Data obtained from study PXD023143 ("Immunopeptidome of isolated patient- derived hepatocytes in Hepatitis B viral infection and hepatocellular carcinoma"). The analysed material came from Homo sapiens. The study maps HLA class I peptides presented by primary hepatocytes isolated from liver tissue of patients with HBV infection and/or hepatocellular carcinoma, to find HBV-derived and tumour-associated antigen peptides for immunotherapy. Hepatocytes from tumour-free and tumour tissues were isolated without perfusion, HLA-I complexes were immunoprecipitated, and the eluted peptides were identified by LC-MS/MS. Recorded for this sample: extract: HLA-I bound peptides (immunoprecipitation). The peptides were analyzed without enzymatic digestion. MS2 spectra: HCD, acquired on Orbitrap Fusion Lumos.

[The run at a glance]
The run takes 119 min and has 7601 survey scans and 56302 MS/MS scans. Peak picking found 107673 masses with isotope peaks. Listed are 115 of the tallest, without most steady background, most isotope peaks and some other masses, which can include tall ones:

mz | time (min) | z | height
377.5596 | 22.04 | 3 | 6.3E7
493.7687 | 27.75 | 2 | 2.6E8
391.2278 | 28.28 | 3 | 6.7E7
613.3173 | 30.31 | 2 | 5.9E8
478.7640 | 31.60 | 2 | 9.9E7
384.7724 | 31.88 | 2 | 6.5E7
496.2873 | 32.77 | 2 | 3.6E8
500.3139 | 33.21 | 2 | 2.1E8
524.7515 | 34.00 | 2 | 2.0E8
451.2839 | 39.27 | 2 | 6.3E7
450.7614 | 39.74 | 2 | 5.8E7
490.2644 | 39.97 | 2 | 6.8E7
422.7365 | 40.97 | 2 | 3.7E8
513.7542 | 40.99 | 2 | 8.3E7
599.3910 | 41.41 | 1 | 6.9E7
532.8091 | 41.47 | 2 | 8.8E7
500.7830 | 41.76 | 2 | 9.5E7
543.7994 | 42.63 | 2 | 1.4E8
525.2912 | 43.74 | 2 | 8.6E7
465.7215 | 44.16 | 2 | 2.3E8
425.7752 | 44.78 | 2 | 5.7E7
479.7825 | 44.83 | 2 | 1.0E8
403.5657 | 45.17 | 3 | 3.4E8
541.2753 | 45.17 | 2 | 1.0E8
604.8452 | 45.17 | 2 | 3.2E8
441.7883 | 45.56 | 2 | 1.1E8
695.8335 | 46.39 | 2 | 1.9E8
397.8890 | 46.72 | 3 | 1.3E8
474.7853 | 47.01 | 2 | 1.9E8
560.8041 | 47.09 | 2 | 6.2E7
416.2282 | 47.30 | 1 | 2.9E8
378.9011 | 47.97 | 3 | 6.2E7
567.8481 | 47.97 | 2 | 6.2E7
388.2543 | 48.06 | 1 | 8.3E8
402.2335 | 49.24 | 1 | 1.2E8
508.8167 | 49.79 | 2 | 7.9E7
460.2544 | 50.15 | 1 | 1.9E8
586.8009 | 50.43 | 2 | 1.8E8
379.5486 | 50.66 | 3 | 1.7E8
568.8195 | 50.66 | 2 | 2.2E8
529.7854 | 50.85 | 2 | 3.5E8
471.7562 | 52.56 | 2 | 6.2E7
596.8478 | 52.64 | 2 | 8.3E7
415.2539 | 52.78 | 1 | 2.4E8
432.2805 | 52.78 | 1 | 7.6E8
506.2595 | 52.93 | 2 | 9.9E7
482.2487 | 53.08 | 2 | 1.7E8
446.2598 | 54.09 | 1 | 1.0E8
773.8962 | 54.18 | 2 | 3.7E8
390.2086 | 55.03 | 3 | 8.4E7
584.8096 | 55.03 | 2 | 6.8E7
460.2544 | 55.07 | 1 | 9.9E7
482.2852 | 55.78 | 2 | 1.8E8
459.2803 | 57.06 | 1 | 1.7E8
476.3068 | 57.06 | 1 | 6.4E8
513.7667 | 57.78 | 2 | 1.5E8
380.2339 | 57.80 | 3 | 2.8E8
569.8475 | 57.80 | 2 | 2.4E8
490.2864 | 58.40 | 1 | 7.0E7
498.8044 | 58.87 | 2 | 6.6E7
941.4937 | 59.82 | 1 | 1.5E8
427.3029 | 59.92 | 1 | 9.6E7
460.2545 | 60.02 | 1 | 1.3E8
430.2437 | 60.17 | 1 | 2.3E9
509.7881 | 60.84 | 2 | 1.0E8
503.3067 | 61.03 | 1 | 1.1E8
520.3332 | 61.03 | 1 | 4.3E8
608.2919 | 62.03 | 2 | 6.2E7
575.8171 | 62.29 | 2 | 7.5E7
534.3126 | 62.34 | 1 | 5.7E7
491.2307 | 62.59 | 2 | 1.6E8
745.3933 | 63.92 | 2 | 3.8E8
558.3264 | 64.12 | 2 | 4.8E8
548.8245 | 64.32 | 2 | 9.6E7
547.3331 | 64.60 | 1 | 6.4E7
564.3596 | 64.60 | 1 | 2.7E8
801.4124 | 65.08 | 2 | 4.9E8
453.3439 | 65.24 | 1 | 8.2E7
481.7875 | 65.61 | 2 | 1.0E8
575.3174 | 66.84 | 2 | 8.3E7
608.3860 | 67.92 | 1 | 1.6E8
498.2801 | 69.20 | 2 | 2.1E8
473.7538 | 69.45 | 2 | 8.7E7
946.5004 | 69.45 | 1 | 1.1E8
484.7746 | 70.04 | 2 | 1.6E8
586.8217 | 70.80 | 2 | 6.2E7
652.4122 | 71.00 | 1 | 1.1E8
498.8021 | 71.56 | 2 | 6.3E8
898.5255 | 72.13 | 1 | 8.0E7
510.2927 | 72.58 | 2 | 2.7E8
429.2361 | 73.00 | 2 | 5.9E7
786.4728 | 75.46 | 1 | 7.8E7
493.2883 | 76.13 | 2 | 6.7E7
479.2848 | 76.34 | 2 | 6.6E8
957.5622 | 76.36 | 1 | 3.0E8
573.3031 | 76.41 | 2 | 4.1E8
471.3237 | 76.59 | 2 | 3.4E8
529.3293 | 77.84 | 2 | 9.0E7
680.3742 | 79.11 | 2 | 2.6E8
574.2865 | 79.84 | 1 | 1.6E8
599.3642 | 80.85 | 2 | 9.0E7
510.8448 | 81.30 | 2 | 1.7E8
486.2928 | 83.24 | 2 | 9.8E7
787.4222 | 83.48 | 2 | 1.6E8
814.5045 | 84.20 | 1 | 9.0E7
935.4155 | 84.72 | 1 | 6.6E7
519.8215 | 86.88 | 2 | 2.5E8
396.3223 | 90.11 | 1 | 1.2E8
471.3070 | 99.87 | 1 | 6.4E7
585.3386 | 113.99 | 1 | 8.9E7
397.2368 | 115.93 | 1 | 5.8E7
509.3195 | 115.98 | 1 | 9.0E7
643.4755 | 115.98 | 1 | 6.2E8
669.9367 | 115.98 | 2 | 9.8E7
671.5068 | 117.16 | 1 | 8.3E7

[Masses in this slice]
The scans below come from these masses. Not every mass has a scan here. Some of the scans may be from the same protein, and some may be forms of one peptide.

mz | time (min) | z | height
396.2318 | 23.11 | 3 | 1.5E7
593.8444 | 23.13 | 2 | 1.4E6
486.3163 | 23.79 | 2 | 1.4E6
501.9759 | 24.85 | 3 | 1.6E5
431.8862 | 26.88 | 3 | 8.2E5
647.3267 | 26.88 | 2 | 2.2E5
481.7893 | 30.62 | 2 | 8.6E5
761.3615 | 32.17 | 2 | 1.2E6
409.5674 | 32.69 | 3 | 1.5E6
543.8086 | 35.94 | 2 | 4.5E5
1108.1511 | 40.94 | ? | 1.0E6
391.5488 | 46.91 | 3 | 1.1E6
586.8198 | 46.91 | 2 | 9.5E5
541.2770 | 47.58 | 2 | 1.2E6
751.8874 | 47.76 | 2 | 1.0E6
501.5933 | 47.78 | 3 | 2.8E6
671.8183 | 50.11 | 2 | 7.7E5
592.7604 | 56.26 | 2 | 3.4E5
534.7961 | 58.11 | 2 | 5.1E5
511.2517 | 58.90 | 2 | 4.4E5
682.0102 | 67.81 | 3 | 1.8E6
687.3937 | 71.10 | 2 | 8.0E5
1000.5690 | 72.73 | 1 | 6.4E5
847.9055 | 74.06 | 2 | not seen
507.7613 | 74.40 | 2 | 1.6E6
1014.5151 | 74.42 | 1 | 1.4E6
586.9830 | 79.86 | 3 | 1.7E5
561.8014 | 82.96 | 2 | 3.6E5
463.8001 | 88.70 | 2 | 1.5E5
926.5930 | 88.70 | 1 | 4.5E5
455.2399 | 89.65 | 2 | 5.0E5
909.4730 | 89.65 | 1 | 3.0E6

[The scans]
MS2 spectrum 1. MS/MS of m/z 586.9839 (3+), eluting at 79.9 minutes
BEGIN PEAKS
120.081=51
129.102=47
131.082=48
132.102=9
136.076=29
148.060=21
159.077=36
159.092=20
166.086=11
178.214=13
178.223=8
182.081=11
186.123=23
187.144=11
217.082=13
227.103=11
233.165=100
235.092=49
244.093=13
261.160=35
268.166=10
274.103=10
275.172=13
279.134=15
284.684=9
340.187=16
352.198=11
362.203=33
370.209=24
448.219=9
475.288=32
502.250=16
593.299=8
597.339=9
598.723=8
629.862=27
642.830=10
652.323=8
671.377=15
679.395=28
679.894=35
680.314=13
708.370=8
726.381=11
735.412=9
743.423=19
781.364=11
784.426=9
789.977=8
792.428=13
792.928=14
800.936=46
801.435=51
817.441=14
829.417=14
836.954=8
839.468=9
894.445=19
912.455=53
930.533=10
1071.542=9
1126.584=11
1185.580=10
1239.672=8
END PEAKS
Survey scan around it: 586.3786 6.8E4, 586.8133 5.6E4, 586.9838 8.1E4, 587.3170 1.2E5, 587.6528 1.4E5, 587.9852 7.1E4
Peptide: SADQVTRALENVLSGKA
Confidence in the match: 0.99
Protein: NADH dehydrogenase [ubiquinone] 1 alpha subcomplex subunit 2 (NDUFA2, O43678)
Interpreted peaks:
131.08	a2
159.08	b2
274.10	b3
275.17	y3
362.20	y4
475.29	y5
593.30	b11++
629.86	y12++
642.83	b12++
671.38	y7-NH3
679.40	y13++
679.89	y13++ isotope
743.42	y14++
792.43	y15-NH3++
792.93	y15-NH3++ isotope
800.94	y15++
801.44	y15++ isotope
817.44	y8
829.42	b8
930.53	y9
1071.54	b10
1185.58	b11
Further peaks fit a co-eluting peptide: FIWENIHTL, 2+, precursor 586.81. Ions: y1 132.10, b2 261.16, y3 370.21, y5 597.34, y6 726.38, y7 912.46

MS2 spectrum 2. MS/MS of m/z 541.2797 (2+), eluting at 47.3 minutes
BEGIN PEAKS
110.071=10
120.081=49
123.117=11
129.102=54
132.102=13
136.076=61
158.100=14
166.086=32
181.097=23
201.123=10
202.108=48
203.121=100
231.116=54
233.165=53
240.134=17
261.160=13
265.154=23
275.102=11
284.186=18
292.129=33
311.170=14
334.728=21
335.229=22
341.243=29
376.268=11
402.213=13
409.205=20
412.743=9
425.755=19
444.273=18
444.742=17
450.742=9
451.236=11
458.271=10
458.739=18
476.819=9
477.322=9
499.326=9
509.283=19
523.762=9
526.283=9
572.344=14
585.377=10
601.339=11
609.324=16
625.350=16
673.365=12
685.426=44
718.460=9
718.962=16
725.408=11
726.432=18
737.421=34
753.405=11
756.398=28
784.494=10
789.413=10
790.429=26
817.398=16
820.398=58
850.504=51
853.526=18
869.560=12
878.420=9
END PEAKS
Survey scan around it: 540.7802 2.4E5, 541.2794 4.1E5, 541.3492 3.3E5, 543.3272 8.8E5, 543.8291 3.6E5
Peptide: YQM[Oxidation]KIHVF
Confidence in the match: 0.95
Protein: Endothelial lipase (LIPG, Q9Y5X9)
Interpreted peaks:
110.07	Imm-H
120.08	Imm-F
136.08	Imm-Y
166.09	y1
265.15	y2
275.10	b2-NH3
292.13	b2
402.21	y3
409.21	b6++
451.24	y7-NH3++
458.74	b7++
509.28	precursor-CH4SO++
526.28	int. M[Oxidation]KIH
726.43	y6-CH4SO
753.41	b6-CH4SO
790.43	y6
817.40	b6
Further peaks fit a co-eluting peptide: MVIKEKSVF, 2+, precursor 540.81. Ions: b2 231.12, b5 601.34, y5 609.32, y6 737.42, y7 850.50

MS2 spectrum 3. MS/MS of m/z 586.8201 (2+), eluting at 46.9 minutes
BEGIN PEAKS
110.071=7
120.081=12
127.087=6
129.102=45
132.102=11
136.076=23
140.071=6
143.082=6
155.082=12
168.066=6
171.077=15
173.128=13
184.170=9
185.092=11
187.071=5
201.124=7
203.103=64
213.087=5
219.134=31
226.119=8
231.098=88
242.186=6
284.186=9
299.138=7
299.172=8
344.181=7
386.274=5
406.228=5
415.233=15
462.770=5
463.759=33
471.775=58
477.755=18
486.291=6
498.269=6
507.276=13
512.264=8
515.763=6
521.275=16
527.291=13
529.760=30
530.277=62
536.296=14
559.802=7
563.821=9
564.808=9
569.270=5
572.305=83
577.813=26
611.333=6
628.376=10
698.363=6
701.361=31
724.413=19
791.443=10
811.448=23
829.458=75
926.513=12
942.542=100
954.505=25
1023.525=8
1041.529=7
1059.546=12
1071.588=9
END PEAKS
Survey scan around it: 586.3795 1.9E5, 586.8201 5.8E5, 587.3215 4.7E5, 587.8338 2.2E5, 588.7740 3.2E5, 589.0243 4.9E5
Peptide: TELKRYYSI
Confidence in the match: 0.99
Protein: Nuclear receptor coactivator 7 (NCOA7, Q8NI08)
Interpreted peaks:
132.10	y1
136.08	Imm-Y
201.12	y2-H2O
203.10	a2
213.09	b2-H2O
219.13	y2
231.10	b2
242.19	int. LK
344.18	b3
406.23	y6-H2O++
415.23	y6++
462.77	y7-H2O++
471.78	y7++
477.76	b7++
512.26	b8-H2O++
521.28	b8++
527.29	y8-H2O++
536.30	y8++
577.81	precursor-H2O++
611.33	int. KRYY
628.38	b5
701.36	y5
791.44	b6
811.45	y6-H2O
829.46	y6
926.51	a7
942.54	y7
954.51	b7
1023.53	b8-H2O
1041.53	b8
1071.59	y8

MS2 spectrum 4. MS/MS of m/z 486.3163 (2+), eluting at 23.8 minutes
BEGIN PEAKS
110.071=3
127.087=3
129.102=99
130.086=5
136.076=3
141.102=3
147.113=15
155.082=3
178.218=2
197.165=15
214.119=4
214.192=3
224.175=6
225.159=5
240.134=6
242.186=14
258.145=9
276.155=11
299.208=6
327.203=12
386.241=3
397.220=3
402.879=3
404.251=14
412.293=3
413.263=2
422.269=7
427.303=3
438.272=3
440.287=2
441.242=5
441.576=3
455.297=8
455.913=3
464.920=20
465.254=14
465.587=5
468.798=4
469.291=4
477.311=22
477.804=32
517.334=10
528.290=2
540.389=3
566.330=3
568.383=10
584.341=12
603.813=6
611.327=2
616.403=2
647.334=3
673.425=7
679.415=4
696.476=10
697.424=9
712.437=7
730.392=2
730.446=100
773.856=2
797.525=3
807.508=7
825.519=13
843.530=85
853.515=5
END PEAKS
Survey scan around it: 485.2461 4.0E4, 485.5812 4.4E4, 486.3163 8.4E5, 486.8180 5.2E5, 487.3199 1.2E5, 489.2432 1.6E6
Peptide: KLGGVIKEK
Confidence in the match: 0.99
Protein: Nucleolar protein 58 (NOP58, Q9Y2X3)
Interpreted peaks:
129.10	y1-H2O
130.09	y1-NH3
147.11	y1
214.12	int. GGV
214.19	a2
224.18	b2-H2O
225.16	b2-NH3
242.19	b2
258.15	y2-H2O
276.16	y2
299.21	b3
327.20	int. LGGV
386.24	y3-H2O
404.25	y3
413.26	b8++
422.27	y8++
427.30	a5
438.27	b5-NH3
455.30	b5
477.31	precursor-H2O++
477.80	precursor-NH3++
517.33	y4
540.39	a6
568.38	b6
616.40	y5
673.43	y6
696.48	b7
712.44	y7-H2O
730.45	y7
797.53	a8
807.51	b8-H2O
825.52	b8
843.53	y8

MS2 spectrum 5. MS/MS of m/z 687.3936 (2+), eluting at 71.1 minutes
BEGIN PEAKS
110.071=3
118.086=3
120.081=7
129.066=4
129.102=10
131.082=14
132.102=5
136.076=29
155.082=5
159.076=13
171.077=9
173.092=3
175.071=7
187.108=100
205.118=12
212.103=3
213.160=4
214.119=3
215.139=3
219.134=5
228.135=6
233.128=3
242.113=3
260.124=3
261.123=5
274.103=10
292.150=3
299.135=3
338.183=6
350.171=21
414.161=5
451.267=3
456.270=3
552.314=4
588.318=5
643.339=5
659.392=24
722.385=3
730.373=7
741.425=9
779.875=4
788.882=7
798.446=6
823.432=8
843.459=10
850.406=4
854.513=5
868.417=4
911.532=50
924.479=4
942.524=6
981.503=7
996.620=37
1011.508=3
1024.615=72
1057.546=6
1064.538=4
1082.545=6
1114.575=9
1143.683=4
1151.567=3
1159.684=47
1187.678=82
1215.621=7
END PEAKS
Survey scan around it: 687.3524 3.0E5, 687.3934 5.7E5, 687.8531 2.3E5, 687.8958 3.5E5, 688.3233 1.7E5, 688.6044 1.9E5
Peptide: LSRAIAELGIYPA
Confidence in the match: 0.90
Protein: ATP synthase F(1) complex subunit beta, mitochondrial (ATP5F1B, P06576)
Interpreted peaks:
136.08	Imm-Y
187.11	y2
233.13	int. YP-CO
261.12	int. YP
350.17	y3
456.27	b9++
741.43	b7
854.51	b8
911.53	b9
996.62	a10
1024.62	b10
1159.68	a11
1187.68	b11

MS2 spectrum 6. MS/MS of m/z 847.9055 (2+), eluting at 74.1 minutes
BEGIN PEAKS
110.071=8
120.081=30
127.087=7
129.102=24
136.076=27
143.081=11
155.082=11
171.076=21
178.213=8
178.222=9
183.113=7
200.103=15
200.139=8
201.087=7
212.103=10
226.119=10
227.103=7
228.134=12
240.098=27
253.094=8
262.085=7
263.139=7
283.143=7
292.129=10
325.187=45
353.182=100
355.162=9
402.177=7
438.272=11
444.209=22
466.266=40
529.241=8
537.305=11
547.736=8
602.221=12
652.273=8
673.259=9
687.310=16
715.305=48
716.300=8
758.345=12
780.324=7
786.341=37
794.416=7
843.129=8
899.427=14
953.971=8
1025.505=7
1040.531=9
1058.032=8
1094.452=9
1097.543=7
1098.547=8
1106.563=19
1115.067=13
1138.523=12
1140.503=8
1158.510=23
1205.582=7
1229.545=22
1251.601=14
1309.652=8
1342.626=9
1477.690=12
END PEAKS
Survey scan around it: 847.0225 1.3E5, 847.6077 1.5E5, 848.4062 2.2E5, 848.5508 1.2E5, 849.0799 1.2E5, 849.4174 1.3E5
Peptide: [Gln->pyro-Glu]-QQILAGEYDHLPEQA
Confidence in the match: 0.99
Protein: ATP synthase F(1) complex subunit beta, mitochondrial (ATP5F1B, P06576)
Interpreted peaks:
110.07	Imm-H
136.08	Imm-Y
200.10	y2-H2O
201.09	y2-NH3
212.10	a2
227.10	int. PE
240.10	b2
253.09	int. DH
325.19	a3
353.18	b3
355.16	int. PEQ
438.27	a4
444.21	y4
466.27	b4
529.24	int. YDHL
537.31	b5
1138.52	b10
1140.50	y10-H2O
1158.51	y10
1229.55	y11
1251.60	b11
1342.63	y12
1477.69	b13

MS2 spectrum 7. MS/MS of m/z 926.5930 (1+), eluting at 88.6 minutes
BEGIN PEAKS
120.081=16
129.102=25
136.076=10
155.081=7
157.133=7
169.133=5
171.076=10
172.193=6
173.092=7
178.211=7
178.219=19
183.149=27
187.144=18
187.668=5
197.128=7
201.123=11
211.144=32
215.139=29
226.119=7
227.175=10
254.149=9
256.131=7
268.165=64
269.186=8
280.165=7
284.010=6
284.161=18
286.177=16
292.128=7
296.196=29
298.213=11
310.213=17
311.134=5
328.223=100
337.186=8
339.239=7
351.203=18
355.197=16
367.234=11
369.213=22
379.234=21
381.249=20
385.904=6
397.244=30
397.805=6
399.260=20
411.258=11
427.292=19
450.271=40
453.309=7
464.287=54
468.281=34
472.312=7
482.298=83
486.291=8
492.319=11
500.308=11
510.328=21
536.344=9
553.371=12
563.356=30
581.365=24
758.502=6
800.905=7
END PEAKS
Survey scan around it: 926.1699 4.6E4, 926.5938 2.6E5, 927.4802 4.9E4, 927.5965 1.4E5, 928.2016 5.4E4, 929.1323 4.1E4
Peptide: TILATVPLV
Confidence in the match: 0.95
Protein: Sterol regulatory element-binding protein 1 (SREBF1, P36956)
Interpreted peaks:
187.14	a2
215.14	b2
268.17	int. LAT-H2O
286.18	int. LAT
298.21	int. ILA
310.21	y3-H2O
328.22	b3
369.21	int. ATVP
381.25	b4-H2O
399.26	b4
411.26	int. TVPL
427.29	y4
472.31	a5
482.30	b5-H2O
500.31	b5
510.33	y5-H2O
581.37	b6-H2O

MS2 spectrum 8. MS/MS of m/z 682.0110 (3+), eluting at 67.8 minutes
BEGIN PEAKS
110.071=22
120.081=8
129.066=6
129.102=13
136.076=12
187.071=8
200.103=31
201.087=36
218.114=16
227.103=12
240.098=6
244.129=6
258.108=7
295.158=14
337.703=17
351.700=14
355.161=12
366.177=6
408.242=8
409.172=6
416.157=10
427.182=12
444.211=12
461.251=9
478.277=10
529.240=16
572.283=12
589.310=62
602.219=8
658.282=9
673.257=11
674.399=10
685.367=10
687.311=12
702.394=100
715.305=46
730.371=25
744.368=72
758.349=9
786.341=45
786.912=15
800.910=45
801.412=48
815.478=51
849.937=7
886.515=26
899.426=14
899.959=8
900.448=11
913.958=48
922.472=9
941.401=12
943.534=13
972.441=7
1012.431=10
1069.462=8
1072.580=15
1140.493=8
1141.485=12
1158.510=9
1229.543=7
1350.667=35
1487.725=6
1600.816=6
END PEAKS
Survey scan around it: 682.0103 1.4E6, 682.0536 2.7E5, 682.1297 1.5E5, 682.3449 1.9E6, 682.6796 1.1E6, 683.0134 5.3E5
Compared with scan 6, this peptide measures about 349.21 Da heavier. The peaks in common include scan 6's y4, y10 and y11. Moved by the same mass: scan 6's b2 to 589.31 (b5 here), b3 to 702.39 (b6 here), b4 to 815.48 (b7 here), b5 to 886.52 (b8 here), b10 to 1487.73 (b13 here).
Peptide: KGFQQILAGEYDHLPEQA
Confidence in the match: 0.99
Protein: ATP synthase F(1) complex subunit beta, mitochondrial (ATP5F1B, P06576)
Interpreted peaks:
110.07	Imm-H
120.08	Imm-F
129.07	int. AG
136.08	Imm-Y
187.07	int. GE
200.10	y2-H2O
201.09	y2-NH3
218.11	y2
227.10	int. PE
240.10	int. EQ-H2O
258.11	int. EQ
295.16	b5++
351.70	b6++
355.16	int. PEQ
366.18	int. DHL
408.24	b7++
416.16	int. YDH
427.18	y4-NH3
444.21	y4
461.25	b4
529.24	int. YDHL
572.28	b5-NH3
589.31	b5
674.40	a6
685.37	b6-NH3
702.39	b6
744.37	b13++
800.91	b14++
801.41	b14++ isotope
815.48	b7
886.52	b8
913.96	b16++
943.53	b9
972.44	y8
1072.58	b10
1140.49	y10-H2O
1141.49	y10-NH3
1158.51	y10
1229.54	y11
1350.67	b12
1487.73	b13
1600.82	b14

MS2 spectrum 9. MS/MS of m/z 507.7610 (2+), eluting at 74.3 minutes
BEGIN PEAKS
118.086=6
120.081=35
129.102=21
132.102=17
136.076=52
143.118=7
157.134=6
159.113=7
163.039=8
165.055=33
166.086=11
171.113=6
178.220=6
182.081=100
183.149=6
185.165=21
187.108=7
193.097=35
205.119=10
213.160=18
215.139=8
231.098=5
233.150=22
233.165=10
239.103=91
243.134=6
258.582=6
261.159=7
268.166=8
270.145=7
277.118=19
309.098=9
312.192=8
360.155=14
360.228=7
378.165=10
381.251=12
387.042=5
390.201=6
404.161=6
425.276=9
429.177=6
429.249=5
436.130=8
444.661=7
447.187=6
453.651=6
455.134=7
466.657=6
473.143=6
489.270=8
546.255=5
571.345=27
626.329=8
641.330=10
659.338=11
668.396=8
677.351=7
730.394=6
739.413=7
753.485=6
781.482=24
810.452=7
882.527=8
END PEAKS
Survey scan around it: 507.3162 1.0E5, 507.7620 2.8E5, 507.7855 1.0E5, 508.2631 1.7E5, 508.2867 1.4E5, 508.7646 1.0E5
Peptide: VLFETSVGY
Confidence in the match: 0.99
Protein: Nucleolar protein 58 (NOP58, Q9Y2X3)
Interpreted peaks:
120.08	Imm-F
136.08	Imm-Y
182.08	y1
185.17	a2
213.16	b2
239.10	y2
360.16	int. FET-H2O
360.23	b3
378.17	int. FET
390.20	int. LFE
489.27	b4
659.34	b6-H2O
677.35	b6

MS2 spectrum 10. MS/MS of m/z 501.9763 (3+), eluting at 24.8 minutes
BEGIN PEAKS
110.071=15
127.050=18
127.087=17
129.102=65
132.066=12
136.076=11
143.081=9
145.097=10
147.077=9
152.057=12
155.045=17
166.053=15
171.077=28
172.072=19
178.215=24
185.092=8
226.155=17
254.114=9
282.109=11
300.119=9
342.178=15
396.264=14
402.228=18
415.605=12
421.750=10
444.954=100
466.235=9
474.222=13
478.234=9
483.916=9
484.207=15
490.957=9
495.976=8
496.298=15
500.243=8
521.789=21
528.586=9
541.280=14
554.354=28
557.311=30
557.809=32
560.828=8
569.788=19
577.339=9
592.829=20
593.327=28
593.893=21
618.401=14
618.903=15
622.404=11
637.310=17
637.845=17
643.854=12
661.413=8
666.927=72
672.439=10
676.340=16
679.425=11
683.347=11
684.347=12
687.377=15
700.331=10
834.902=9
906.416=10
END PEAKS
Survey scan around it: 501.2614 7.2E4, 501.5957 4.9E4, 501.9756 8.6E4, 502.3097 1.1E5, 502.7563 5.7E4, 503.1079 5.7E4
Peptide: none found

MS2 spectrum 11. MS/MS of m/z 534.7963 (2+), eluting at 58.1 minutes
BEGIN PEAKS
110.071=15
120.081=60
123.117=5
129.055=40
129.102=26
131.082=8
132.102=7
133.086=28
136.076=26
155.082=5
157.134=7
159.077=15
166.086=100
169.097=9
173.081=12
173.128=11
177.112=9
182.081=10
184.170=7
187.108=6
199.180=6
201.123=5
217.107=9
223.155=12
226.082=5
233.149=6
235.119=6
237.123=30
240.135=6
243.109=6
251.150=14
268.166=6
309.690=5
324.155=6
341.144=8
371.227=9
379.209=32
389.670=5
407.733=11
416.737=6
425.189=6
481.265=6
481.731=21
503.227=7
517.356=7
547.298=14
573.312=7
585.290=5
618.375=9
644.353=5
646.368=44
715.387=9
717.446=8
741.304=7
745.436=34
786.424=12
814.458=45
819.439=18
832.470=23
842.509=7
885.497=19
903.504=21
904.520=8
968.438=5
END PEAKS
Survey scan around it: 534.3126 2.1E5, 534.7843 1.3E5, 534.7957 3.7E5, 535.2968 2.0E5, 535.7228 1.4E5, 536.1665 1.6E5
Peptide: LQHPAVVSAF
Confidence in the match: 0.98
Protein: GPI-specific phospholipase A2-like PGAP3 (PGAP3, Q96FM1)
Interpreted peaks:
110.07	Imm-H
120.08	Imm-F
131.08	int. SA-CO
159.08	int. SA
166.09	y1
169.10	int. PA
187.11	int. VS
235.12	int. HP
237.12	y2
268.17	int. PAV
324.16	y3
379.21	b3
407.73	b8-H2O++
416.74	b8++
547.30	b5
618.38	a6
646.37	b6
717.45	a7
745.44	b7
814.46	b8-H2O
832.47	b8
885.50	b9-H2O
903.50	b9

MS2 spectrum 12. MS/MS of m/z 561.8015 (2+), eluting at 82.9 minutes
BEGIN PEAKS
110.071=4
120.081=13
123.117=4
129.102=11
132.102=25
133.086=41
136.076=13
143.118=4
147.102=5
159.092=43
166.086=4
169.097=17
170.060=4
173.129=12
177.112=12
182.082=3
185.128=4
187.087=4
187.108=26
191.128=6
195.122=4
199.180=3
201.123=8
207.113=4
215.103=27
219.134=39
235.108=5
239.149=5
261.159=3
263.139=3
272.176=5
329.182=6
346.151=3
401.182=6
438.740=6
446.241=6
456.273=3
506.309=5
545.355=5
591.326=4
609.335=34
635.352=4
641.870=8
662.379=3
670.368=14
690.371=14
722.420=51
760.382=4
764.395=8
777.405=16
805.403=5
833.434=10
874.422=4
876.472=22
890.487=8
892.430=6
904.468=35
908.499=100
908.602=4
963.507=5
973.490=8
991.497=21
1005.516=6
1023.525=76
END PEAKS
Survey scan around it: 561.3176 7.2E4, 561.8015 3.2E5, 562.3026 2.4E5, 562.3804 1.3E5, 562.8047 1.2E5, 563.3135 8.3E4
Peptide: VDWLRYASL
Confidence in the match: 0.99
Protein: AP-5 complex subunit zeta-1 (AP5Z1, O43299)
Interpreted peaks:
132.10	y1
136.08	Imm-Y
159.09	Imm-W
187.11	a2
201.12	y2-H2O
207.11	int. YA-CO
215.10	b2
219.13	y2
235.11	int. YA
401.18	b3
446.24	y7-NH3++
456.27	int. WLR
591.33	y5-H2O
609.34	y5
670.37	b5
722.42	y6
833.43	b6
876.47	a7
890.49	y7-H2O
904.47	b7
908.50	y7
963.51	a8
973.49	b8-H2O
991.50	b8
1005.52	y8-H2O
1023.53	y8

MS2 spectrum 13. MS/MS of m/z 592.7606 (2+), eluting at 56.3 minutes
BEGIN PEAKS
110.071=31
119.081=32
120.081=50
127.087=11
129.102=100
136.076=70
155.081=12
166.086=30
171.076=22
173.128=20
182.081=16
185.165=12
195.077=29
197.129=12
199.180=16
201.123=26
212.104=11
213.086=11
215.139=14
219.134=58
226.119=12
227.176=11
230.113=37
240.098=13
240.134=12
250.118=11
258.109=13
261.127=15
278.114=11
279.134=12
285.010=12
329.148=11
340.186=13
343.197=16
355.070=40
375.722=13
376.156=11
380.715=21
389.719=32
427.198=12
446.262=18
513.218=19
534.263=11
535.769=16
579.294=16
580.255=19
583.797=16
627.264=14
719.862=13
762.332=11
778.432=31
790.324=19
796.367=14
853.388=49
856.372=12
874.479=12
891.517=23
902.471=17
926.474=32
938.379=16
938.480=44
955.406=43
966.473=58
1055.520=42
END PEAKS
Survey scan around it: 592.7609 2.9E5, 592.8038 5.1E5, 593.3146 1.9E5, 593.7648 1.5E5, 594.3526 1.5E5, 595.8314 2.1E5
Peptide: TQNNFHNYF
Confidence in the match: 0.85
Protein: Inter-alpha-trypsin inhibitor heavy chain H2 (ITIH2, P19823)
Interpreted peaks:
110.07	Imm-H
120.08	Imm-F
136.08	Imm-Y
166.09	y1
212.10	b2-H2O
213.09	b2-NH3
230.11	b2
329.15	y2
513.22	int. NNFH
580.26	y4
856.37	b7
938.38	y7-NH3
955.41	y7

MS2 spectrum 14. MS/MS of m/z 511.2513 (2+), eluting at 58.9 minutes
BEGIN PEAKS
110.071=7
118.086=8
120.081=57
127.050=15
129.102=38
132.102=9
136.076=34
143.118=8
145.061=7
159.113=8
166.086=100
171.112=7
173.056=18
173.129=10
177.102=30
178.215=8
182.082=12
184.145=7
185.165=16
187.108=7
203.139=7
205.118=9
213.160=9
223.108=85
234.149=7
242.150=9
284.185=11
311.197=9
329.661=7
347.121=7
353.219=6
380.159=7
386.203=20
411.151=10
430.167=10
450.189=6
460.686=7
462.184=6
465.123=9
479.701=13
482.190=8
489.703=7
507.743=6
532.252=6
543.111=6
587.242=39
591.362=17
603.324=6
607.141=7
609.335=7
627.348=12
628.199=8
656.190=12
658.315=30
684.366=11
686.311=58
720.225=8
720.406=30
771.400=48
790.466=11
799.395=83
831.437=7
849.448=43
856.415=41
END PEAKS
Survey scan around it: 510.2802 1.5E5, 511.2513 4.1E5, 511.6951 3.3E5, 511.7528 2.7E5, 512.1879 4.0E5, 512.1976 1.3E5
Peptide: GDEERVIGF
Confidence in the match: 0.99
Protein: C2 domain-containing protein 3 (C2CD3, Q4AC94)
Interpreted peaks:
120.08	Imm-F
143.12	int. IG-CO
145.06	a2
166.09	y1
171.11	int. IG
173.06	b2
185.17	int. VI-CO
213.16	int. VI
223.11	y2
587.24	b5
591.36	y5
658.32	a6
686.31	b6
720.41	y6
771.40	a7
799.40	b7
831.44	y7-H2O
849.45	y7
856.42	b8

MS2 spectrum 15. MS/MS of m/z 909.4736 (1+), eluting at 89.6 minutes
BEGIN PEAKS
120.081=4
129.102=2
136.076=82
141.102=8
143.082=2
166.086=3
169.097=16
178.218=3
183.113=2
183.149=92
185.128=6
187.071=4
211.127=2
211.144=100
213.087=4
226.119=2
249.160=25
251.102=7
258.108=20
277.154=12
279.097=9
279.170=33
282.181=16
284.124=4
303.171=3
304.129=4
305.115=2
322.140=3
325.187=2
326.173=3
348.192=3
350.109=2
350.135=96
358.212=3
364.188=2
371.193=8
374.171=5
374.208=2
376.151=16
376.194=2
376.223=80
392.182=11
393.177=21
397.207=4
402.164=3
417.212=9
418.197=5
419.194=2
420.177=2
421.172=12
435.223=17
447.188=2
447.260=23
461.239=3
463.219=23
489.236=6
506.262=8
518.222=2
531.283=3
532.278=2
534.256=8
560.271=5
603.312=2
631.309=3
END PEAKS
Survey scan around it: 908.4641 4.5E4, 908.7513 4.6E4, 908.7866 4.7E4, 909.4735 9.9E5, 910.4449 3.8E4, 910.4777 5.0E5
Peptide: ADYIAPLF
Confidence in the match: 0.99
Protein: CAAX prenyl protease 1 homolog (ZMPSTE24, O75844)
Interpreted peaks:
120.08	Imm-F
136.08	Imm-Y
141.10	int. AP-CO
166.09	y1
169.10	int. AP
183.15	int. PL-CO
185.13	int. IA
187.07	b2
211.14	int. PL
249.16	int. YI-CO
251.10	int. DY-CO
277.15	int. YI
279.10	int. DY
279.17	y2
282.18	int. IAP
322.14	a3
348.19	int. YIA
350.14	b3
358.21	y3-H2O
376.22	y3
392.18	int. DYI
435.22	a4
447.26	y4
463.22	b4
506.26	a5
534.26	b5
603.31	a6
631.31	b6

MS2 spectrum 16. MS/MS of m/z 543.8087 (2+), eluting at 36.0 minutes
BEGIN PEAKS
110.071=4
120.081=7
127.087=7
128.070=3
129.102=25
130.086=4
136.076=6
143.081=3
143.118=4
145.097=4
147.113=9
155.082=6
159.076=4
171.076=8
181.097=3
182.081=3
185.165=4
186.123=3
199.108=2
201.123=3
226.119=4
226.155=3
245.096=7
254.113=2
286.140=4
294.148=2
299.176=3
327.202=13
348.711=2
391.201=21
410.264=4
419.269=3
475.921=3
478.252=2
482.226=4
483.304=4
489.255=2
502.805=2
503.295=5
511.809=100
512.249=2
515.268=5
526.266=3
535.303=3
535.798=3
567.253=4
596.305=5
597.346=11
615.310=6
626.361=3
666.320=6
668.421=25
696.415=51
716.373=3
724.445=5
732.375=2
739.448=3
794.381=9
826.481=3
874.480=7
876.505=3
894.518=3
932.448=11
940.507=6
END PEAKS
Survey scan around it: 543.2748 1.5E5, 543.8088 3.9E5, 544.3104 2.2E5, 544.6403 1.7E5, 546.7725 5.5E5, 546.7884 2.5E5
Peptide: RVNINVPM[Oxidation]K
Confidence in the match: 0.99
Protein: Cullin-1 (CUL1, Q13616)
Interpreted peaks:
129.10	y1-H2O
130.09	y1-NH3
147.11	y1
294.15	y2
299.18	b5++
327.20	y3-CH4SO
348.71	b6++
391.20	y3
483.30	b4
511.81	precursor-CH4SO++
597.35	b5
668.42	a6
696.42	b6
876.51	b8-CH4SO
940.51	b8

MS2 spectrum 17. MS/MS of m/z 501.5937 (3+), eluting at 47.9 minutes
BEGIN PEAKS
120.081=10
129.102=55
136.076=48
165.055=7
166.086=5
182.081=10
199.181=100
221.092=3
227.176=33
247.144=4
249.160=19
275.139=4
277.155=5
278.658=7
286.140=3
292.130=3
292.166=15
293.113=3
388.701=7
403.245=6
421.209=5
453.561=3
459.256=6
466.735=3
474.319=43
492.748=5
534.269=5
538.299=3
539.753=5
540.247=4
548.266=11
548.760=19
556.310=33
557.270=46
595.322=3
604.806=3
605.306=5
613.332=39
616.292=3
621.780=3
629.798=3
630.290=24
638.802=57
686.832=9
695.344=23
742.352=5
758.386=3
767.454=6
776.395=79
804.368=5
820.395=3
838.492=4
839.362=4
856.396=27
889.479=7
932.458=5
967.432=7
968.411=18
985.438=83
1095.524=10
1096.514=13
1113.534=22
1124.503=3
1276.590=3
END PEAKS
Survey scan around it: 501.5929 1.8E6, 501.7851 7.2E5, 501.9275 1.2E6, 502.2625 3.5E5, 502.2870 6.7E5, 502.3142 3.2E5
Peptide: IIYKENERFQY
Confidence in the match: 0.99
Protein: Complement factor H (CFH, P08603)
Interpreted peaks:
120.08	Imm-F
136.08	Imm-Y
182.08	y1
199.18	a2
227.18	b2
249.16	int. IY-CO
277.16	int. IY
292.13	y2-H2O
292.17	int. YK
293.11	y2-NH3
421.21	int. YKE
548.27	y8-H2O++
548.76	y8-NH3++
557.27	y8++
629.80	y9-H2O++
630.29	y9-NH3++
638.80	y9++
686.83	y10-NH3++
695.34	y10++
742.35	y5
839.36	y6-NH3
856.40	y6
967.43	y7-H2O
968.41	y7-NH3
985.44	y7
1095.52	y8-H2O
1096.51	y8-NH3
1113.53	y8
1276.59	y9

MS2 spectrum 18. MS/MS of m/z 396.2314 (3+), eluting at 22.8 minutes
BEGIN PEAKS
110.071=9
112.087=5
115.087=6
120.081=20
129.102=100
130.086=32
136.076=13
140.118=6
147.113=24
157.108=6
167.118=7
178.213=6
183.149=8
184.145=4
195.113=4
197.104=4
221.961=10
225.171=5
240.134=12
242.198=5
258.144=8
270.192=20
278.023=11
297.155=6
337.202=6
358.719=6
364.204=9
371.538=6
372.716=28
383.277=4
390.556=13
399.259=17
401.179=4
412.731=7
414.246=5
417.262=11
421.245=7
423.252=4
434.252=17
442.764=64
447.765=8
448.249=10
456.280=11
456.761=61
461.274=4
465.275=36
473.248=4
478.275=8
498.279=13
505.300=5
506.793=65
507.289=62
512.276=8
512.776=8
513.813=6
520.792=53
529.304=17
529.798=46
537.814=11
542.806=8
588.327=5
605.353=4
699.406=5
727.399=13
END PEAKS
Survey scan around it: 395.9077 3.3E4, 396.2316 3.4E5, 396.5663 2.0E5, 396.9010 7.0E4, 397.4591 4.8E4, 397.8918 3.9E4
Peptide: RIFNGRPAQK
Confidence in the match: 0.99
Protein: Mannan-binding lectin serine protease 1 (MASP1, P48740)
Interpreted peaks:
112.09	Imm-R-NH3
120.08	Imm-F
129.10	y1-H2O
130.09	y1-NH3
147.11	y1
242.20	a2
258.14	y2-NH3
270.19	b2
297.16	int. PAQ
364.20	b6-NH3++
372.72	b6++
390.56	precursor-NH3+++
412.73	b7-NH3++
417.26	b3
421.25	b7++
448.25	b8-NH3++
456.76	b8++
512.28	b9-NH3++
512.78	b9-NH3++ isotope
520.79	b9++
588.33	b5
727.40	b6-NH3

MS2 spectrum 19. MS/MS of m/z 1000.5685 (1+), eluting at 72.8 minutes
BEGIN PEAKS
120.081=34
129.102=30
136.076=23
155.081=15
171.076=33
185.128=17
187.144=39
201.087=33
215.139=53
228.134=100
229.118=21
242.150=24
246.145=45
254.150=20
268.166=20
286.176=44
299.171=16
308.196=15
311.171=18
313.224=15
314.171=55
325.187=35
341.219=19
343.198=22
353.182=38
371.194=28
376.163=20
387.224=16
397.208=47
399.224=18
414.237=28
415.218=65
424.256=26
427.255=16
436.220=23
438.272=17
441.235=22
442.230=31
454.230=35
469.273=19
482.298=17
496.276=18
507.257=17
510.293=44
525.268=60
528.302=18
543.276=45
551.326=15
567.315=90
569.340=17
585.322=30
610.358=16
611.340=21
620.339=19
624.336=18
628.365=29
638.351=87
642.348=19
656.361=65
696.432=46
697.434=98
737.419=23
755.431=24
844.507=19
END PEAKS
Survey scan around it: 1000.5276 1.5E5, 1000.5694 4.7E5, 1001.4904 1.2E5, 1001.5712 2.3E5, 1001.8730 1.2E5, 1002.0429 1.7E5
Peptide: TLAELGAVQV
Confidence in the match: 0.99
Protein: Alanine aminotransferase 1 (GPT, P24298)
Interpreted peaks:
187.14	a2
215.14	b2
228.13	y2-H2O
242.15	int. LGA
246.15	y2
286.18	b3
299.17	int. AVQ
314.17	int. LAE
341.22	int. LGAV
371.19	int. AELG
387.22	a4
415.22	b4
427.26	int. LAEL
510.29	b5-H2O
528.30	b5
567.32	b6-H2O
585.32	b6
628.37	a7
638.35	b7-H2O
656.36	b7
737.42	b8-H2O
755.43	b8

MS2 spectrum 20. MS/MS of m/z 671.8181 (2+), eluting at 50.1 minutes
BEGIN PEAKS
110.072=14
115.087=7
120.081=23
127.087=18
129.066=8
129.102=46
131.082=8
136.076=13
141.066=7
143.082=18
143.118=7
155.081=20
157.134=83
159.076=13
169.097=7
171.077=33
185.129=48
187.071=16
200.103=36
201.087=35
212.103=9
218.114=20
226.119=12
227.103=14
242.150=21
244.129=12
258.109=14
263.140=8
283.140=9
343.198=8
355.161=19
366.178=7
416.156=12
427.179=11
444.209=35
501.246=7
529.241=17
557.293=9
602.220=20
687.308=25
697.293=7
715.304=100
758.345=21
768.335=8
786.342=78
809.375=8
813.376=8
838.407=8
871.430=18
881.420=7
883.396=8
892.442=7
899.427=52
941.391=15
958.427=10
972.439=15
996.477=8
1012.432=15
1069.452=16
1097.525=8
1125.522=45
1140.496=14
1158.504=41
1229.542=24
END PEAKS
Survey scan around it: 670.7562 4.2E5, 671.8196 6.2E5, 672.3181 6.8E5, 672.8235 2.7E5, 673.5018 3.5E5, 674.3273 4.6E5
Compared with scan 8, this peptide measures about 701.39 Da lighter. The peaks in common include scan 8's y2, y4, y8, y10 and y11. Shifted by that mass: scan 8's b8 to 185.13 (b2 here), b9 to 242.15 (b3 here), b13 to 786.34 (b7 here), b14 to 899.43 (b8 here).
Peptide: LAGEYDHLPEQA
Confidence in the match: 0.99
Protein: ATP synthase F(1) complex subunit beta, mitochondrial (ATP5F1B, P06576)
Interpreted peaks:
110.07	Imm-H
129.07	int. AG
136.08	Imm-Y
157.13	a2
159.08	int. GE-CO
185.13	b2
187.07	int. GE
200.10	y2-H2O
201.09	y2-NH3
218.11	y2
227.10	int. PE
242.15	b3
258.11	int. EQ
355.16	int. PEQ
366.18	int. DHL
416.16	int. YDH
427.18	y4-NH3
444.21	y4
529.24	int. YDHL
557.29	y5
758.35	a7
768.34	b7-H2O
786.34	b7
809.38	y7
871.43	a8
881.42	b8-H2O
899.43	b8
972.44	y8
996.48	b9
1097.53	a10
1125.52	b10
1140.50	y10-H2O
1158.50	y10
1229.54	y11

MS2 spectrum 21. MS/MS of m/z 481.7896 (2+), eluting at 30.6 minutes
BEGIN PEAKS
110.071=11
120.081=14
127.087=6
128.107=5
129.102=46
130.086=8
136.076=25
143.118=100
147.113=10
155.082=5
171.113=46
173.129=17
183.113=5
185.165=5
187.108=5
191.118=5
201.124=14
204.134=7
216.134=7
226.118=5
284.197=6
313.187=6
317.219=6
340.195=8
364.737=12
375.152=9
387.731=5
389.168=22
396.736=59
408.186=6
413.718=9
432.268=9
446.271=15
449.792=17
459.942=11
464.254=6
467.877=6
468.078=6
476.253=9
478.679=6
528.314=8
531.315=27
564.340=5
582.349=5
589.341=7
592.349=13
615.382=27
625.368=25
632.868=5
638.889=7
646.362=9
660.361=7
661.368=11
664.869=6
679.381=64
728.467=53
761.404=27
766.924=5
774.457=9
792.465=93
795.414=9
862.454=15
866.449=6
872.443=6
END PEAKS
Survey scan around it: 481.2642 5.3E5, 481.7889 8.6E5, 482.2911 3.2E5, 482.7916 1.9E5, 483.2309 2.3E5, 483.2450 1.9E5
Peptide: AVLSKM[Oxidation]LGK
Confidence in the match: 0.99
Protein: Transcription factor SOX-18 (SOX18, P35713)
Interpreted peaks:
129.10	y1-H2O
130.09	y1-NH3
143.12	a2
147.11	y1
171.11	b2
173.13	int. LS-CO
183.11	int. LS-H2O
187.11	y2-NH3
201.12	int. LS
204.13	y2
216.13	int. SK
284.20	b3
317.22	y3
340.20	y6++
364.74	y7-CH4SO++
387.73	y7-H2O++
396.74	y7++
446.27	y8++
449.79	precursor-CH4SO++
464.25	y4
476.25	int. LSKM[Oxidation]
592.35	y5
615.38	y6-CH4SO
646.36	b6
661.37	y6-H2O
679.38	y6
728.47	y7-CH4SO
774.46	y7-H2O
792.47	y7

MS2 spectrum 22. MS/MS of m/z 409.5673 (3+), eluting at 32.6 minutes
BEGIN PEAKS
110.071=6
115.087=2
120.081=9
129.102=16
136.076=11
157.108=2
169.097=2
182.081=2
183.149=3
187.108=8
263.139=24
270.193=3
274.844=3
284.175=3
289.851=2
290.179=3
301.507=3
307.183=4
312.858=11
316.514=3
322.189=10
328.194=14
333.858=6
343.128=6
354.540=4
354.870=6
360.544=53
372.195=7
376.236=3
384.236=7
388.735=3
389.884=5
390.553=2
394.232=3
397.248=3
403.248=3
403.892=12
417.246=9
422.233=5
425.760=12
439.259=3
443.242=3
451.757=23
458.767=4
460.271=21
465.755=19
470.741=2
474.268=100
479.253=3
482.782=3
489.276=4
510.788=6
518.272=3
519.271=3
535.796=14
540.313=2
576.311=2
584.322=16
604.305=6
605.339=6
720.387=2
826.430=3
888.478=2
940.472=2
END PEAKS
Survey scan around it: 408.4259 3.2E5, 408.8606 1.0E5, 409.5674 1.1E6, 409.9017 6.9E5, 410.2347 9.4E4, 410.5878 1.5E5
Peptide: RLNPRRGNPF
Confidence in the match: 0.99
Protein: Asialoglycoprotein receptor 2 (ASGR2, P07307)
Interpreted peaks:
120.08	Imm-F
263.14	y2
270.19	b2
384.24	b3
388.74	b6-NH3++
397.25	b6++
403.89	precursor-NH3+++
417.25	b7-NH3++
422.23	y7++
425.76	b7++
470.74	y8-NH3++
474.27	b8-NH3++
479.25	y8++
482.78	b8++
535.80	y9++
826.43	y7-NH3
940.47	y8-NH3

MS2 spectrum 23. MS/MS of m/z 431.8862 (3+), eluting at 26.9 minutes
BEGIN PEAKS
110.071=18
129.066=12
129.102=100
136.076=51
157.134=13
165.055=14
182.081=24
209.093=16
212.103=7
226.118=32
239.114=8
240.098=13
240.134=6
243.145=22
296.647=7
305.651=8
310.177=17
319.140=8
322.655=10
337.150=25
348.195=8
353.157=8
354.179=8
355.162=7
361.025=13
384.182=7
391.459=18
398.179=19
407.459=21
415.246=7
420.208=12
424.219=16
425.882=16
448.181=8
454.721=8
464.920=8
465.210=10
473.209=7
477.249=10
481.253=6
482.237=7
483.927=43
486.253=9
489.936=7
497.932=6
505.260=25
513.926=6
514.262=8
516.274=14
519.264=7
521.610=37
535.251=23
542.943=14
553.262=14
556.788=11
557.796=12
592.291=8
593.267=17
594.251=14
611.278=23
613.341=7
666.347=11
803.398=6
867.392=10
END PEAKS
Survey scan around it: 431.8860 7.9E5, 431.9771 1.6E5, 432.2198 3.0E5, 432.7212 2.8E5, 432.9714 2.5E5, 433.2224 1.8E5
Peptide: QQNKELENKY
Confidence in the match: 0.99
Protein: Golgin subfamily B member 1 (GOLGB1, Q14789)
Interpreted peaks:
136.08	Imm-Y
182.08	y1
239.11	b2-H2O
240.10	b2-NH3
305.65	b5-H2O++
310.18	y2
353.16	b3-H2O
424.22	y3
425.88	precursor-H2O+++
481.25	b4-H2O
482.24	b4-NH3
519.26	y8++
535.25	y4-H2O
553.26	y4
556.79	b9++
611.28	b5-NH3
666.35	y5

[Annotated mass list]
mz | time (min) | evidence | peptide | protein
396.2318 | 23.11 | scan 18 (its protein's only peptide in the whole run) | RIFNGRPAQK | MASP1 (rests on one peptide)
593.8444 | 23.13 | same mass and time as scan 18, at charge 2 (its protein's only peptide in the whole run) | RIFNGRPAQK | MASP1 (rests on one peptide)
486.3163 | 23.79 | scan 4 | KLGGVIKEK | NOP58
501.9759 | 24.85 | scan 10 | unknown | -
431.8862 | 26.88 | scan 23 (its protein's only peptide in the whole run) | QQNKELENKY | GOLGB1 (rests on one peptide)
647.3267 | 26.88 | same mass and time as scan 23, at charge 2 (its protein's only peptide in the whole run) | QQNKELENKY | GOLGB1 (rests on one peptide)
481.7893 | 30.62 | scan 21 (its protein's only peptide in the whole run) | AVLSKM[Oxidation]LGK | SOX18 (rests on one peptide)
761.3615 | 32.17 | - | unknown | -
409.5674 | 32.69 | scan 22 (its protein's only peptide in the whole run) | RLNPRRGNPF | ASGR2 (rests on one peptide)
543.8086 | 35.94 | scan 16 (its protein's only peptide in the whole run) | RVNINVPM[Oxidation]K | CUL1 (rests on one peptide)
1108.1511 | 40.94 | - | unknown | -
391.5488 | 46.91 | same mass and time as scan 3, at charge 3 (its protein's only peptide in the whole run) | TELKRYYSI | NCOA7 (rests on one peptide)
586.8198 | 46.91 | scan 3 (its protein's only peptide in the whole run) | TELKRYYSI | NCOA7 (rests on one peptide)
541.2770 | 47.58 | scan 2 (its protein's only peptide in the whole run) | YQM[Oxidation]KIHVF | LIPG (rests on one peptide)
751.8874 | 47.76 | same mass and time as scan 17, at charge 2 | IIYKENERFQY | CFH
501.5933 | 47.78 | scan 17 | IIYKENERFQY | CFH
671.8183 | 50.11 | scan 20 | LAGEYDHLPEQA | ATP5F1B
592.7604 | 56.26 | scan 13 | TQNNFHNYF | ITIH2
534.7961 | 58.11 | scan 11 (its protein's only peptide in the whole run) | LQHPAVVSAF | PGAP3 (rests on one peptide)
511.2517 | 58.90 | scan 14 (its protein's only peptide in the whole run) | GDEERVIGF | C2CD3 (rests on one peptide)
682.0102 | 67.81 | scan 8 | KGFQQILAGEYDHLPEQA | ATP5F1B
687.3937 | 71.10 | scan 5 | LSRAIAELGIYPA | ATP5F1B
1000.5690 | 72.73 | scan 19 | TLAELGAVQV | GPT
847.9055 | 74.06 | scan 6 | [Gln->pyro-Glu]-QQILAGEYDHLPEQA | ATP5F1B
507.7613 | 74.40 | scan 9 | VLFETSVGY | NOP58
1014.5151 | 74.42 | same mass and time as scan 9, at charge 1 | VLFETSVGY | NOP58
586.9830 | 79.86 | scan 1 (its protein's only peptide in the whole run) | SADQVTRALENVLSGKA | NDUFA2 (rests on one peptide)
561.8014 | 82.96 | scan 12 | VDWLRYASL | AP5Z1
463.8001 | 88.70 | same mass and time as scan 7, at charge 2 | TILATVPLV | SREBF1
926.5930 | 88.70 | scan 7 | TILATVPLV | SREBF1
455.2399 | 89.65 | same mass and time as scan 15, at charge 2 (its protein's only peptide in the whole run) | ADYIAPLF | ZMPSTE24 (rests on one peptide)
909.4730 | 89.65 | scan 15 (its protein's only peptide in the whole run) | ADYIAPLF | ZMPSTE24 (rests on one peptide)

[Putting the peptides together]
- Scans 4 and 9: 2 peptides of Nucleolar protein 58 (NOP58, Q9Y2X3). These scans cover residues 3-11 and 93-101 of its 529 residues.
- Scans 5, 6, 8 and 20: 4 peptides of ATP synthase F(1) complex subunit beta, mitochondrial (ATP5F1B, P06576). These scans cover residues 385-397 and 489-506 of its 529 residues.